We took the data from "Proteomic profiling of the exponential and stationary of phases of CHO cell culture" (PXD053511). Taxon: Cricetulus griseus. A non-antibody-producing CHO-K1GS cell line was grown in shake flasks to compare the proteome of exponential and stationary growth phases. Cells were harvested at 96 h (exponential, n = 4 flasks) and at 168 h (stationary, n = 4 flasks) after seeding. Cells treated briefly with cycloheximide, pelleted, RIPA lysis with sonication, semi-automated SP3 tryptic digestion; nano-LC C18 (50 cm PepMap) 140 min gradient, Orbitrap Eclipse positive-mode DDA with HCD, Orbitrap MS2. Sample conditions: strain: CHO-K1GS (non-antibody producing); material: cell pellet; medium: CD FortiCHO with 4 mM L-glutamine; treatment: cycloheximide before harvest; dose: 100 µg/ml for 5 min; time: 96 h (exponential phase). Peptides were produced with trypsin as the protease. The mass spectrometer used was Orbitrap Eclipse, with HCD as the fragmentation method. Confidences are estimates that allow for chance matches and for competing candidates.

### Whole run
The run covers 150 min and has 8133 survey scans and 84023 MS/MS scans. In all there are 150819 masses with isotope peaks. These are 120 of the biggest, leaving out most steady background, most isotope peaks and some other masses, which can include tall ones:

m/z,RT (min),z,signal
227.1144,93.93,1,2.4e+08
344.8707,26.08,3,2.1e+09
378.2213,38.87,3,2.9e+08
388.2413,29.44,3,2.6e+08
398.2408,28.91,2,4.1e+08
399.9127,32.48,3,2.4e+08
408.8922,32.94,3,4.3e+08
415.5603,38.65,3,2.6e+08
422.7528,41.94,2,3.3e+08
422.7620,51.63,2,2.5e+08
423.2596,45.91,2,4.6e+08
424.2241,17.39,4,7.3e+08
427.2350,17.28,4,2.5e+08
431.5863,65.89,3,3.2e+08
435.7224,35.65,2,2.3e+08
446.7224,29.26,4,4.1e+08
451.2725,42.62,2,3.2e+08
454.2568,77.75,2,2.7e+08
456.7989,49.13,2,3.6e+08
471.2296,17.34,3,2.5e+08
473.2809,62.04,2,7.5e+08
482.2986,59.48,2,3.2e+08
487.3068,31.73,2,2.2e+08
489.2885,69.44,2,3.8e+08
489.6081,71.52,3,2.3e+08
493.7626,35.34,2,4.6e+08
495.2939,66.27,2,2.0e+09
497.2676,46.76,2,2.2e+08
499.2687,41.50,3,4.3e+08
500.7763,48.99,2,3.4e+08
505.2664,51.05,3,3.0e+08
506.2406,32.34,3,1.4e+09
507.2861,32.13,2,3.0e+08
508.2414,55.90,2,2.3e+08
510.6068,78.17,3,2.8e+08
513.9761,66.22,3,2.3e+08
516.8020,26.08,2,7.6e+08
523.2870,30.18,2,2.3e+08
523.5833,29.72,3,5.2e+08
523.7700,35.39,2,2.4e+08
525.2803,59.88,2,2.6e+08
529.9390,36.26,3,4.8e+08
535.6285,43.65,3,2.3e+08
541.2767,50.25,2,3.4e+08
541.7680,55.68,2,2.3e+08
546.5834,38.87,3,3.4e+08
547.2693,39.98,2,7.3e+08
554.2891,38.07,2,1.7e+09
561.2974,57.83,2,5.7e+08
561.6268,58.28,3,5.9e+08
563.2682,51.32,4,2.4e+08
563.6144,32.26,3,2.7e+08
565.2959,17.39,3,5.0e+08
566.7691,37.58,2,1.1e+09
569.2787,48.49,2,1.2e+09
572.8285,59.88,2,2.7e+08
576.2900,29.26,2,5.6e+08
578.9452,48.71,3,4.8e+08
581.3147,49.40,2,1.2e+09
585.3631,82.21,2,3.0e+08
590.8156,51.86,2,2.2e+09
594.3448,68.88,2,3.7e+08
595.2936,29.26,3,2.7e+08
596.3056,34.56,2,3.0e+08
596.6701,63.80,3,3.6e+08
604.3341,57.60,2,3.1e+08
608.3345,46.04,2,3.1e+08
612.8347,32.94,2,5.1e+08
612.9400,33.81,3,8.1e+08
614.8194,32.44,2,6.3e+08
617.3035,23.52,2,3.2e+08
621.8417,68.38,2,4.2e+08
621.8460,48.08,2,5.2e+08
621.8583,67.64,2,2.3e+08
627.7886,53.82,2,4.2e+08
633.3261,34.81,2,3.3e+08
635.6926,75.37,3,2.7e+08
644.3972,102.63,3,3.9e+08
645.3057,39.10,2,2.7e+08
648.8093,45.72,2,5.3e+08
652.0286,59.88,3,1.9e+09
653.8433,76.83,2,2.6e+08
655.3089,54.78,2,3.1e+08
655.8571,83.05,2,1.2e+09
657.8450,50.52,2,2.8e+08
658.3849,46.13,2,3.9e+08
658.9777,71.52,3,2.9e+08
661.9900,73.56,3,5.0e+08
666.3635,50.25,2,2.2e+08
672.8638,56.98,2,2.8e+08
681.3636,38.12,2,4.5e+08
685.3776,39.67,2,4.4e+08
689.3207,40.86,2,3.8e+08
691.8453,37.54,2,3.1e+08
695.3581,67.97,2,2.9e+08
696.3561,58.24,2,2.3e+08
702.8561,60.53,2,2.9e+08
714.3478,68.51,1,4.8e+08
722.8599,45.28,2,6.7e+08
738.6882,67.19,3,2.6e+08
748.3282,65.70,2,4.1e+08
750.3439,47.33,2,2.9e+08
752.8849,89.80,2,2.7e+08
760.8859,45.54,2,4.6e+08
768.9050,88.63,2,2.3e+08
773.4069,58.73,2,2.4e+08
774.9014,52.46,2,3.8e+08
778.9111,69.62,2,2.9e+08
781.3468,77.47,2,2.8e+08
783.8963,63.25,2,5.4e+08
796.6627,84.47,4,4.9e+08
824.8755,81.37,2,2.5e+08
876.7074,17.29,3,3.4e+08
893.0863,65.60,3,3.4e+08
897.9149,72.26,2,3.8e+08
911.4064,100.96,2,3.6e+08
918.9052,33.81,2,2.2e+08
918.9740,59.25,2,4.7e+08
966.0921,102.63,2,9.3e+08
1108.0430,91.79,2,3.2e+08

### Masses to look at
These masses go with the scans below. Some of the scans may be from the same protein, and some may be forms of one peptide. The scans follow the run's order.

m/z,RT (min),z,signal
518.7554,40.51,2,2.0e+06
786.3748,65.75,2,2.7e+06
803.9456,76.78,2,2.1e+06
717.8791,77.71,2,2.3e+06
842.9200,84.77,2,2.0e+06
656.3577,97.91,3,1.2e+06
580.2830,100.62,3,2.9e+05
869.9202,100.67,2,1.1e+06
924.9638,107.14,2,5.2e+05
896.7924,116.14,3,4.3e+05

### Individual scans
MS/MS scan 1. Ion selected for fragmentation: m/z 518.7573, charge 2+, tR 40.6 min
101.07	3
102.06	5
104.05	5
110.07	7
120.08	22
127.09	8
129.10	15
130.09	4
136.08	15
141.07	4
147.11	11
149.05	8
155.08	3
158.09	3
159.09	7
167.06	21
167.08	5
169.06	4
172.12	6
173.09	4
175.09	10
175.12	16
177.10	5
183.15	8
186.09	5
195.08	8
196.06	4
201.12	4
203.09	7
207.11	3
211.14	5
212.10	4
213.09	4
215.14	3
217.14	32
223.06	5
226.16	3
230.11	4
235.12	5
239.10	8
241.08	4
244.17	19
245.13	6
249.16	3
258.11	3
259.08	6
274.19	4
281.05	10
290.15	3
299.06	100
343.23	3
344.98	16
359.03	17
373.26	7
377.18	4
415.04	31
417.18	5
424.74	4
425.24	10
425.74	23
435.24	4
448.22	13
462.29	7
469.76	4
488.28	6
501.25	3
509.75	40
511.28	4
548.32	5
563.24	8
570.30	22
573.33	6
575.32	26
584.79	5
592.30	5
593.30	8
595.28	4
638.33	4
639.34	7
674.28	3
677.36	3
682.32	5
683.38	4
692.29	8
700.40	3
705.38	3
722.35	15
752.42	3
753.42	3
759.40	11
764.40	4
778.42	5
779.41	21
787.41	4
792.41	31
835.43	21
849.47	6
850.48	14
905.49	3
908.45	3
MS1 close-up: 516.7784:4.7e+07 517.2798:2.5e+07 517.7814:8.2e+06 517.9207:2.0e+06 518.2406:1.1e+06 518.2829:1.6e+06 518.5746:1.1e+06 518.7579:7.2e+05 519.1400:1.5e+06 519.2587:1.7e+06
Assigned peaks: [(101.07, "a1"), (102.06, "immonium E"), (120.08, "immonium F"), (158.09, "y1-NH3"), (175.12, "y1"), (230.11, "a2"), (241.08, "b2-NH3"), (258.11, "b2"), (274.19, "y2"), (373.26, "y3"), (488.28, "y4"), (509.75, "precursor-H2O^2+"), (575.32, "y5"), (779.41, "y7"), (908.45, "y8")]
Ranking:
1. QEGFSDVVR 99%
Protein: Glutamyl-tRNA(Gln) amidotransferase subunit A, mitochondrial (Qrsl1, G3GXJ1)
Looks chimeric with: MISLTDTQK (2+, m/z 518.77): y1 147.11, b2 245.13, y5 592.30, y6 705.38, y7 792.41, y8 905.49

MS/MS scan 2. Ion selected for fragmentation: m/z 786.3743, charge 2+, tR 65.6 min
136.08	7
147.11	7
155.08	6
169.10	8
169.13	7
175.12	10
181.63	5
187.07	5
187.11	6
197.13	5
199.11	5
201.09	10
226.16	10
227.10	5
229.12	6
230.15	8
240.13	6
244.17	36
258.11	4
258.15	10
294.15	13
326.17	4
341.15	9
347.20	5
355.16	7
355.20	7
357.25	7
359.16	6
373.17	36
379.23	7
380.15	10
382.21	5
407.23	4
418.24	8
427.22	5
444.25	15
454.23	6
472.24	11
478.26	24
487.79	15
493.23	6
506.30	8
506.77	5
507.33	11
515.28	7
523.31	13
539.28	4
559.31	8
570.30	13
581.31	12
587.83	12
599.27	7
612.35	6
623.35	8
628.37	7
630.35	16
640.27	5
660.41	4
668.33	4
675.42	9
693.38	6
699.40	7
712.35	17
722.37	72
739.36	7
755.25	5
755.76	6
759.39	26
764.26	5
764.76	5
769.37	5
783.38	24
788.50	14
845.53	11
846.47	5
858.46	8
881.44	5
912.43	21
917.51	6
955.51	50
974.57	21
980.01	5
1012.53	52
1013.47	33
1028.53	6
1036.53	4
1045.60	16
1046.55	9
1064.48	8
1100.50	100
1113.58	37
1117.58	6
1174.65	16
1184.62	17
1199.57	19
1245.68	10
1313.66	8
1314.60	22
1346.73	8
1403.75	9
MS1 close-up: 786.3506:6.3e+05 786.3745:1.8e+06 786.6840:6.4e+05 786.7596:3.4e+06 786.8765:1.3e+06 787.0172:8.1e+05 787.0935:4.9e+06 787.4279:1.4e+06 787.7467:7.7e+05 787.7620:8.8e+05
Assigned peaks: [(136.08, "immonium Y"), (175.12, "y1"), (230.15, "a3"), (240.13, "b3-H2O"), (258.15, "b3"), (347.20, "y3"), (355.16, "b4-H2O"), (373.17, "b4"), (418.24, "y4"), (444.25, "a5"), (454.23, "b5-H2O"), (472.24, "b5"), (581.31, "y5"), (712.35, "y6"), (783.38, "y7"), (912.43, "y8"), (1013.47, "y9"), (1100.50, "y10"), (1199.57, "y11"), (1314.60, "y12")]
Ranking:
1. SGIDVSTEAMYAATR 99%
Protein: Glutamyl-tRNA(Gln) amidotransferase subunit A, mitochondrial (Qrsl1, G3GXJ1)
Looks chimeric with: KPPLAPALGEAEATGPVEASDLPK (3+, m/z 786.76): y1 147.11, b2 226.16, y2 244.17, y3 357.25, b5 507.33, y5 559.31, y6 630.35, b7 675.42, y7 759.39, b8 788.50, b9 845.53, y8 858.46, y9 955.51, b10 974.57, y10 1012.53, b11 1045.60, y11 1113.58, b12 1174.65, y12 1184.62, b13 1245.68, y13 1313.66, b14 1346.73, b15 1403.75

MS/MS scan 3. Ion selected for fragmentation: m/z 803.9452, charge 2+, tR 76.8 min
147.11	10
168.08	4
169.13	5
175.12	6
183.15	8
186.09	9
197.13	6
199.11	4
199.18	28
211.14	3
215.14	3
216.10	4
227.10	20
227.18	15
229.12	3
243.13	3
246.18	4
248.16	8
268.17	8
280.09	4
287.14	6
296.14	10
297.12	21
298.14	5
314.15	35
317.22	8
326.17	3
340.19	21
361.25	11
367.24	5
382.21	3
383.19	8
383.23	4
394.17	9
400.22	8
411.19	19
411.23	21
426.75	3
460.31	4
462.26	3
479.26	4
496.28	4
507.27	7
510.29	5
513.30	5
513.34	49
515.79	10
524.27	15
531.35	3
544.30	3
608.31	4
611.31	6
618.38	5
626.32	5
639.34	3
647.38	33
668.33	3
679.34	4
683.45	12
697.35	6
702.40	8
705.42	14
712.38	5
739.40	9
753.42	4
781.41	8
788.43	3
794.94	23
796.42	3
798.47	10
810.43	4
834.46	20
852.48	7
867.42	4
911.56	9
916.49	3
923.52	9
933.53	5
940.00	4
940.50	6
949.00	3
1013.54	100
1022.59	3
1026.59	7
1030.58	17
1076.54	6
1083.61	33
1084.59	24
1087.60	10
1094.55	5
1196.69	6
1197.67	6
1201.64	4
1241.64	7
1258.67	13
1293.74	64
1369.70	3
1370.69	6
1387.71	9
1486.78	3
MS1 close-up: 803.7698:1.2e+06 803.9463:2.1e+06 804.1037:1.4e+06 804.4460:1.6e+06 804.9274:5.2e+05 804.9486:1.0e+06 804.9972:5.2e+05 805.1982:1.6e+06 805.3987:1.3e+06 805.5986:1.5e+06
Assigned peaks: [(147.11, "y1"), (168.08, "b2-H2O"), (186.09, "b2"), (246.18, "y2"), (268.17, "int PLG"), (296.14, "b3-H2O"), (297.12, "b3-NH3"), (314.15, "b3"), (317.22, "y3"), (367.24, "int GIPV"), (383.19, "int PLGD"), (394.17, "b4-NH3"), (496.28, "int PLGDL"), (513.34, "y5"), (611.31, "int PLGDLD"), (647.38, "y13^2+"), (683.45, "y7"), (702.40, "y14-H2O^2+"), (794.94, "precursor-H2O^2+"), (798.47, "y8"), (911.56, "y9"), (1026.59, "y10"), (1076.54, "b11-H2O"), (1083.61, "y11"), (1094.55, "b11"), (1196.69, "y12"), (1293.74, "y13")]
Ranking:
1. QGQPLGDLDGIPVAVK 99%
Protein: Glutamyl-tRNA(Gln) amidotransferase subunit A, mitochondrial (Qrsl1, G3GXJ1)
Looks chimeric with: IITGGAPELAVEGNGPVESSAVLTK (3+, m/z 803.77): b2 227.18, y2 248.16, y3 361.25, y4 460.31, b6 513.30, y5 531.35, y6 618.38, y7 705.42, b8 739.40, y8 834.46, b9 852.48, b10 923.52, y9 933.53, b11 1022.59, y10 1030.58, y11 1087.60, y12 1201.64, y13 1258.67, y14 1387.71, y15 1486.78

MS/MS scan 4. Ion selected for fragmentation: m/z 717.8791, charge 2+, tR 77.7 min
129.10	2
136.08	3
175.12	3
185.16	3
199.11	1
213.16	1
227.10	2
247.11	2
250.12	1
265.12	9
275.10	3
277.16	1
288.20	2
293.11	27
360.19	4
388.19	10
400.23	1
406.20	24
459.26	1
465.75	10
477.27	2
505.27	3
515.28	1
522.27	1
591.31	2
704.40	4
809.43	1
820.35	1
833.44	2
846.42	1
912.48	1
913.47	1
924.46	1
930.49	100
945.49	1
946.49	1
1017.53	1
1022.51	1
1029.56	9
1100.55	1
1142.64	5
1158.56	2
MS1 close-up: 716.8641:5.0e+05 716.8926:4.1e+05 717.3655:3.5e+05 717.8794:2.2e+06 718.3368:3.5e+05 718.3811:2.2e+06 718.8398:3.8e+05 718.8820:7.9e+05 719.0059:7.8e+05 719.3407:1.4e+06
Assigned peaks: [(136.08, "immonium Y"), (175.12, "y1"), (185.16, "int LV-CO"), (199.11, "int PE-CO"), (213.16, "int LV"), (227.10, "int PE"), (265.12, "a2"), (275.10, "b2-H2O"), (277.16, "int YL"), (288.20, "y2"), (293.11, "b2"), (388.19, "b3-H2O"), (406.20, "b3"), (465.75, "y8^2+"), (477.27, "a4"), (505.27, "b4"), (515.28, "y9^2+"), (591.31, "y5"), (704.40, "y6"), (833.44, "y7"), (912.48, "y8-H2O"), (913.47, "b8-H2O"), (930.49, "y8"), (1029.56, "y9"), (1142.64, "y10")]
Ranking:
1. EYLVPELSSEIR 99%
Protein: Glutamyl-tRNA(Gln) amidotransferase subunit A, mitochondrial (Qrsl1, G3GXJ1)

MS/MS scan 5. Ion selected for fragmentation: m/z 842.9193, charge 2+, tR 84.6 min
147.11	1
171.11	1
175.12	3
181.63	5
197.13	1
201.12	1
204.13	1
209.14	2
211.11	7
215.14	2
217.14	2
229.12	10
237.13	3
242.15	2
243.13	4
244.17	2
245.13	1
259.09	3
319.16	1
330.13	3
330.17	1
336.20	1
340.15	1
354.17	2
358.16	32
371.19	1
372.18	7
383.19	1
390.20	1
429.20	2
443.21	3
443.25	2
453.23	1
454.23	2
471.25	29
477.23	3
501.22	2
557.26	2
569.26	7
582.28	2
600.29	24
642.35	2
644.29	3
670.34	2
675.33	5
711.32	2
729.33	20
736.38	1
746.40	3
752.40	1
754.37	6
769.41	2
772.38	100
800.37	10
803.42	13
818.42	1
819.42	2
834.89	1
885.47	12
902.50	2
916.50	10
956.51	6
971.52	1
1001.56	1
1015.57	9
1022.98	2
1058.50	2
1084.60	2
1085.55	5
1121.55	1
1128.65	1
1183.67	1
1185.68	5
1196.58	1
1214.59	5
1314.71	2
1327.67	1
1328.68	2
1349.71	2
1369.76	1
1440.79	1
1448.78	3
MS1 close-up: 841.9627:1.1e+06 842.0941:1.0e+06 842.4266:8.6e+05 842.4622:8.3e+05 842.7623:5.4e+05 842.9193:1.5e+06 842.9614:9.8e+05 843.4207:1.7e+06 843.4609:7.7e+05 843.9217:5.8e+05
Assigned peaks: [(147.11, "y1"), (201.12, "a2"), (204.13, "y2"), (211.11, "b2-H2O"), (215.14, "int EL-CO"), (229.12, "b2"), (243.13, "int EL"), (259.09, "int EE"), (319.16, "y3"), (330.13, "int EEA"), (330.17, "a3"), (340.15, "b3-H2O"), (354.17, "int ELE-H2O"), (358.16, "b3"), (372.18, "int ELE"), (383.19, "int PPTS"), (390.20, "y4"), (443.21, "int LEEA"), (443.25, "a4"), (453.23, "b4-H2O"), (454.23, "int PPTSA"), (471.25, "b4"), (477.23, "y5"), (501.22, "int ELEE"), (569.26, "int PPTSAD"), (582.28, "b5-H2O"), (600.29, "b5"), (675.33, "y7"), (711.32, "b6-H2O"), (729.33, "b6"), (754.37, "y8-H2O"), (772.38, "y8"), (800.37, "b7"), (885.47, "y9"), (956.51, "y10"), (1085.55, "y11"), (1196.58, "y12-H2O"), (1214.59, "y12"), (1327.67, "y13"), (1328.68, "y13 M+1")]
Ranking:
1. (ac)-SVELEEALPPTSADGK 99%
Protein: H1.10 linker histone (LOC113836998, A0A8C2M9P6)

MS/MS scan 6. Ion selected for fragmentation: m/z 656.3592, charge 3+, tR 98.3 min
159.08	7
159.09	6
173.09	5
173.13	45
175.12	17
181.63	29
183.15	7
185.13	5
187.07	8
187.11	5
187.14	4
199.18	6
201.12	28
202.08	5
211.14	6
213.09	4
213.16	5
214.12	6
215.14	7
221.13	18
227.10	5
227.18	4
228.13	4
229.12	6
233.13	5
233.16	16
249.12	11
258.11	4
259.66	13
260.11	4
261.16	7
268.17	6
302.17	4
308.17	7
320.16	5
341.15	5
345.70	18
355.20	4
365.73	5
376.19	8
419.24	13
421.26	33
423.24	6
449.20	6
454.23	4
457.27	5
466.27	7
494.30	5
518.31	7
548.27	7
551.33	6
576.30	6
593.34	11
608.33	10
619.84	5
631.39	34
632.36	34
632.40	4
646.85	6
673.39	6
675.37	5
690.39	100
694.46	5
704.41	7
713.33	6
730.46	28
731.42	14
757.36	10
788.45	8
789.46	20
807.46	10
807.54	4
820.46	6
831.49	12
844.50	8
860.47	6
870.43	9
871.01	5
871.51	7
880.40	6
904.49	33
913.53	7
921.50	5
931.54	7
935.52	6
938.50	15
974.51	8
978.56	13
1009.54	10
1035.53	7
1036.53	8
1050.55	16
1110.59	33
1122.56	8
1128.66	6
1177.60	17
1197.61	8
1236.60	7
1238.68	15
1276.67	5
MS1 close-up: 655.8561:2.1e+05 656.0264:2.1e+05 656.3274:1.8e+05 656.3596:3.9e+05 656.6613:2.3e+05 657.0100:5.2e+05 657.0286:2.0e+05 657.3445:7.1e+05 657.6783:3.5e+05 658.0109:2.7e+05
Assigned peaks: [(175.12, "y1"), (259.66, "b5^2+"), (268.17, "int PGI"), (308.17, "b3"), (345.70, "y6^2+"), (365.73, "b7^2+"), (421.26, "b4"), (423.24, "y3"), (457.27, "b9-H2O^2+"), (466.27, "b9^2+"), (518.31, "b5"), (593.34, "y5"), (631.39, "b6"), (690.39, "y6"), (730.46, "b7"), (789.46, "y7"), (844.50, "b8"), (904.49, "y8"), (913.53, "b9-H2O"), (931.54, "b9"), (1035.53, "y9"), (1036.53, "y9 M+1"), (1122.56, "y10"), (1177.60, "b11"), (1236.60, "y11"), (1276.67, "b12")]
Ranking:
1. HGLIPLVNSMDVPGIFTR via the M+1 peak 99%
Protein: Glutamyl-tRNA(Gln) amidotransferase subunit A, mitochondrial (Qrsl1, G3GXJ1)

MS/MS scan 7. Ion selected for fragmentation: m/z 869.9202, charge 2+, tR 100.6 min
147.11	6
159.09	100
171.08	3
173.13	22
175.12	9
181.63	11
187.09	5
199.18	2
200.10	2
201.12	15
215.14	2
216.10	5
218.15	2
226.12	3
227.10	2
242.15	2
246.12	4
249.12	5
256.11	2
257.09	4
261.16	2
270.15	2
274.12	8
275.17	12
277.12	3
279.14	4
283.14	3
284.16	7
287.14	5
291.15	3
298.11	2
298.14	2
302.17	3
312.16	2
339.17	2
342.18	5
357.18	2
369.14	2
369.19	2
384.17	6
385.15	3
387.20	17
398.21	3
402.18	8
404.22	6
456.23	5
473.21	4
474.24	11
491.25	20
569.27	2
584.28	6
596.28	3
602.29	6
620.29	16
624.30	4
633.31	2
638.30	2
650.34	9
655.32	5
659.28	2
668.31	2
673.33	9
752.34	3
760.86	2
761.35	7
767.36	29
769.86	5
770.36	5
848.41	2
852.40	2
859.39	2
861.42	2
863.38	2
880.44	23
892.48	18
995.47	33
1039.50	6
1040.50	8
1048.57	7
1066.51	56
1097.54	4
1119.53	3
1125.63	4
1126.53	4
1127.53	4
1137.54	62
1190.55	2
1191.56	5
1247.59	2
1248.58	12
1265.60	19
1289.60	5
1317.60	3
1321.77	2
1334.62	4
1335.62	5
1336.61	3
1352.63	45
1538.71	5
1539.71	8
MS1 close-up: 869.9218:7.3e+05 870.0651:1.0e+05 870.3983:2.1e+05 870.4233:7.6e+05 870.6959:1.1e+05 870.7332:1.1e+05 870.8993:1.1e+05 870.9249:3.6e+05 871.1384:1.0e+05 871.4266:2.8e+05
Assigned peaks: [(147.11, "y1"), (159.09, "immonium W"), (173.13, "a2"), (200.10, "int QA"), (201.12, "b2"), (216.10, "int SQ"), (218.15, "y2"), (246.12, "int WS-CO"), (249.12, "int FE-CO"), (256.11, "int WS-H2O"), (261.16, "int LF"), (274.12, "int WS"), (275.17, "y3"), (277.12, "int FE"), (287.14, "int SQA"), (369.19, "b3-H2O"), (384.17, "int WSQ-H2O"), (387.20, "b3"), (402.18, "int WSQ"), (404.22, "y4"), (456.23, "b4-H2O"), (474.24, "b4"), (491.25, "y5"), (584.28, "b5-H2O"), (620.29, "y6"), (624.30, "y12-H2O^2+"), (633.31, "y12^2+"), (655.32, "b6-H2O"), (668.31, "y13-NH3^2+"), (673.33, "b6"), (760.86, "y14-H2O^2+"), (761.35, "y14-NH3^2+"), (767.36, "y7"), (769.86, "y14^2+"), (770.36, "y14^2+ M+1"), (859.39, "b8"), (880.44, "y8"), (995.47, "y9"), (1066.51, "y10"), (1137.54, "y11"), (1247.59, "y12-H2O"), (1265.60, "y12"), (1317.60, "b12-H2O"), (1334.62, "y13-H2O"), (1335.62, "b12"), (1352.63, "y13"), (1538.71, "y14"), (1539.71, "y14 M+1")]
Ranking:
1. SLWSQAADLFESEGAK 99%
Protein: Glutamyl-tRNA(Gln) amidotransferase subunit A, mitochondrial (Qrsl1, G3GXJ1)
Looks chimeric with: STLINSLFLTDLYSPEYPGPSHR (3+, m/z 869.78): y1 175.12, b3 302.17, y6 650.34, y9 1039.50, y10 1126.53, y11 1289.60

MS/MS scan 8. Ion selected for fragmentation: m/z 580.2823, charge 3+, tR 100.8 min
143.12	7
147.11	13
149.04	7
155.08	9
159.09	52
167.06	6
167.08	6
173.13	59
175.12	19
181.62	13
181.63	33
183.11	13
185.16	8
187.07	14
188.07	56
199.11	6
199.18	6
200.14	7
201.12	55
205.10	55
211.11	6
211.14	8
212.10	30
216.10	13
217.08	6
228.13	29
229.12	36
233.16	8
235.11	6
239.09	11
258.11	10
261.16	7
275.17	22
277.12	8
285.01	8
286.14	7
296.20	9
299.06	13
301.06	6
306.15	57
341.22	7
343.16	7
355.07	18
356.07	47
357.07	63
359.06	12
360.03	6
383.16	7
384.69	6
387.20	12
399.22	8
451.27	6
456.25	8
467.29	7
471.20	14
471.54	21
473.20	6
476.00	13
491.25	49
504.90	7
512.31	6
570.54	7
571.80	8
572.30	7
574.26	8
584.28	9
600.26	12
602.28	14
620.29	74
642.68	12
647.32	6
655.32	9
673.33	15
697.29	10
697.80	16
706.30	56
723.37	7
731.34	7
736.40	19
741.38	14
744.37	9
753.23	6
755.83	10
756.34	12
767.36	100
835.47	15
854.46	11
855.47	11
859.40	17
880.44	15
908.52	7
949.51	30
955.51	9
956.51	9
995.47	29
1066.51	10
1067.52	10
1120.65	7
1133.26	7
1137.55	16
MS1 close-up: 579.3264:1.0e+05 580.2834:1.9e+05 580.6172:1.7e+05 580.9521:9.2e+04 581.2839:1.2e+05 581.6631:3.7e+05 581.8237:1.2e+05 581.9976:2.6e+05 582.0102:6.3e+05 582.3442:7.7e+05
Same neutral mass as scan 7, in a different charge state and at about the same time. Recurring here: scan 7's y3, y5, y6, y7, y8, y9, y10 and y11.
Assigned peaks: [(147.11, "y1"), (159.09, "immonium W"), (173.13, "a2"), (183.11, "b2-H2O"), (200.14, "y2-H2O"), (201.12, "b2"), (258.11, "int AAD"), (275.17, "y3"), (387.20, "b3"), (491.25, "y5"), (584.28, "b5-H2O"), (620.29, "y6"), (655.32, "b6-H2O"), (673.33, "b6"), (744.37, "b7"), (767.36, "y7"), (859.40, "b8"), (880.44, "y8"), (995.47, "y9"), (1066.51, "y10"), (1067.52, "y10 M+1"), (1137.55, "y11")]
Ranking:
1. SLWSQAADLFESEGAK 99%
Protein: Glutamyl-tRNA(Gln) amidotransferase subunit A, mitochondrial (Qrsl1, G3GXJ1)

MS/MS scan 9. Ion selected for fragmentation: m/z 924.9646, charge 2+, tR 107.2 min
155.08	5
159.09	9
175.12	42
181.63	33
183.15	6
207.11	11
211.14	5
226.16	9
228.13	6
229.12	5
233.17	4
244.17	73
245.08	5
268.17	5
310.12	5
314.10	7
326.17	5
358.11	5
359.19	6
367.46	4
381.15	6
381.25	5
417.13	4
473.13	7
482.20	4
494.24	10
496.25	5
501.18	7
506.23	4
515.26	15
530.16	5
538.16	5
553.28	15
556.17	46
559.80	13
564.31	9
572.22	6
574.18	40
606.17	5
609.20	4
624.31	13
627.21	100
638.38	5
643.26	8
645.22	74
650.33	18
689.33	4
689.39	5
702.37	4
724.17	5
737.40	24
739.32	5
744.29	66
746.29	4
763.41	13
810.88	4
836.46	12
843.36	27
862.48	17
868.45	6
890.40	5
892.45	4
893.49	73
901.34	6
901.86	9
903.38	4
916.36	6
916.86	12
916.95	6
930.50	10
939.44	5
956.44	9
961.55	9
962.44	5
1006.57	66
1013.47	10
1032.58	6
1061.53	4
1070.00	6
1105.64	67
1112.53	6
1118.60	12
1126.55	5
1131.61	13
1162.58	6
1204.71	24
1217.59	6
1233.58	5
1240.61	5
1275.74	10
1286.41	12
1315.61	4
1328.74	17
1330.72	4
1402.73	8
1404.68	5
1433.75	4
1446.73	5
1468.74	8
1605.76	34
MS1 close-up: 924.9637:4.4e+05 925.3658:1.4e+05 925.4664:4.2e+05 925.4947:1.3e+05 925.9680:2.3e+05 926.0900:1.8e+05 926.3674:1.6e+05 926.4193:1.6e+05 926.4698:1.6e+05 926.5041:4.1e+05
Assigned peaks: [(226.16, "y2-H2O"), (244.17, "y2"), (310.12, "int GHD"), (358.11, "b3"), (359.19, "y3"), (381.15, "int AGHD"), (473.13, "b4"), (496.25, "y4"), (553.28, "y5"), (556.17, "b5-H2O"), (574.18, "b5"), (624.31, "y6"), (627.21, "b6-H2O"), (638.38, "y13^2+"), (645.22, "b6"), (737.40, "y7"), (744.29, "b7"), (836.46, "y8"), (843.36, "b8"), (893.49, "y9"), (956.44, "b9"), (1006.57, "y10"), (1013.47, "b10"), (1105.64, "y11"), (1112.53, "b11"), (1204.71, "y12"), (1275.74, "y13"), (1605.76, "b16")]
Ranking:
1. C(pyrocam)VDDTAVVLGVLAGHDPK 70%
Protein: Glutamyl-tRNA(Gln) amidotransferase subunit A, mitochondrial (Qrsl1, G3GXJ1), if the peptide is right

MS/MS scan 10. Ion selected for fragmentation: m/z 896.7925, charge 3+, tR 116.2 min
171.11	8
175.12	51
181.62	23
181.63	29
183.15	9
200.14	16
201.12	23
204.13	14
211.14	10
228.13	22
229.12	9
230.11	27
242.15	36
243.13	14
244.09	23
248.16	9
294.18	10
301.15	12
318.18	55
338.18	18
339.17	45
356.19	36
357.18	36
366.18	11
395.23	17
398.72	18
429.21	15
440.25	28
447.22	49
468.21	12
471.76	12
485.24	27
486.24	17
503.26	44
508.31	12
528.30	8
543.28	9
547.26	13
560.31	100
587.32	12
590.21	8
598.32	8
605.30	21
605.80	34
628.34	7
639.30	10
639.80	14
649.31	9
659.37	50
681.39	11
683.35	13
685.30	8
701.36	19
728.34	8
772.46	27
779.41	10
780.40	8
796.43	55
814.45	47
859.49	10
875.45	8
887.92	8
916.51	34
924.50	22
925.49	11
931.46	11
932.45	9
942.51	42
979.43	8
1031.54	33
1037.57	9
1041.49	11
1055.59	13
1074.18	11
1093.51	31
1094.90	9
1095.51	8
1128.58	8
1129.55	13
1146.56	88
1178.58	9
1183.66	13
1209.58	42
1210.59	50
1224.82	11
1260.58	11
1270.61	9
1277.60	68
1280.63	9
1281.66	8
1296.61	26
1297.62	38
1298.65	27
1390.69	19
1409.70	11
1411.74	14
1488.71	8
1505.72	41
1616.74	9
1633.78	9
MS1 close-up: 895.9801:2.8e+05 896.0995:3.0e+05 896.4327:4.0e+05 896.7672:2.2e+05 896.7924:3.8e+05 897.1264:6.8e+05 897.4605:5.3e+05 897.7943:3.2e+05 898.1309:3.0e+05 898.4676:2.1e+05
Assigned peaks: [(200.14, "a2"), (201.12, "int SL"), (204.13, "y2"), (228.13, "b2"), (229.12, "int DL"), (242.15, "int IQ"), (243.13, "int LE"), (244.09, "int QD"), (301.15, "y3-NH3"), (318.18, "y3"), (338.18, "b3-H2O"), (339.17, "b3-NH3"), (356.19, "b3"), (357.18, "int LQD"), (429.21, "y4-H2O"), (440.25, "int PTIQ"), (447.22, "y4"), (486.24, "b4-NH3"), (503.26, "b4"), (543.28, "y5-NH3"), (560.31, "y5"), (659.37, "y6"), (681.39, "int PTIQLQ"), (683.35, "b6-H2O"), (701.36, "b6"), (772.46, "y7"), (814.45, "b7"), (859.49, "y8"), (916.51, "y9"), (924.50, "b8-H2O"), (925.49, "b8-NH3"), (942.51, "b8"), (1031.54, "y10"), (1037.57, "b9-H2O"), (1055.59, "b9"), (1146.56, "y11"), (1183.66, "b10"), (1260.58, "y12-NH3"), (1277.60, "y12"), (1390.69, "y13"), (1505.72, "y14"), (1616.74, "y15-NH3"), (1633.78, "y15")]
Ranking:
1. QVQFPTIQLQDLMDDGSLVLENGK 99%
Protein: Glutamyl-tRNA(Gln) amidotransferase subunit A, mitochondrial (Qrsl1, G3GXJ1)

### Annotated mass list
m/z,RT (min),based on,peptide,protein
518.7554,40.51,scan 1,QEGFSDVVR,Qrsl1
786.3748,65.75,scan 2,SGIDVSTEAMYAATR,Qrsl1
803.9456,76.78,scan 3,QGQPLGDLDGIPVAVK,Qrsl1
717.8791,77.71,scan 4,EYLVPELSSEIR,Qrsl1
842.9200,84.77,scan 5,(ac)-SVELEEALPPTSADGK,H1.10 linker histone (A0A8C2M9P6)
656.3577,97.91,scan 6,HGLIPLVNSMDVPGIFTR via the M+1 peak,Qrsl1
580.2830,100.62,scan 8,SLWSQAADLFESEGAK,Qrsl1
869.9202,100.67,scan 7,SLWSQAADLFESEGAK,Qrsl1
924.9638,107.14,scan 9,C(pyrocam)VDDTAVVLGVLAGHDPK (uncertain),"Qrsl1, if the peptide is right"
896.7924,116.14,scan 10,QVQFPTIQLQDLMDDGSLVLENGK,Qrsl1

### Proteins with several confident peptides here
- Scans 1, 2, 3, 4, 6, 7, 8 and 10: 7 peptides of Glutamyl-tRNA(Gln) amidotransferase subunit A, mitochondrial (Qrsl1, G3GXJ1). These scans cover residues 61-76, 215-232, 280-307, 347-370 and 493-516 of its 523 residues. Scan 9 may belong here too.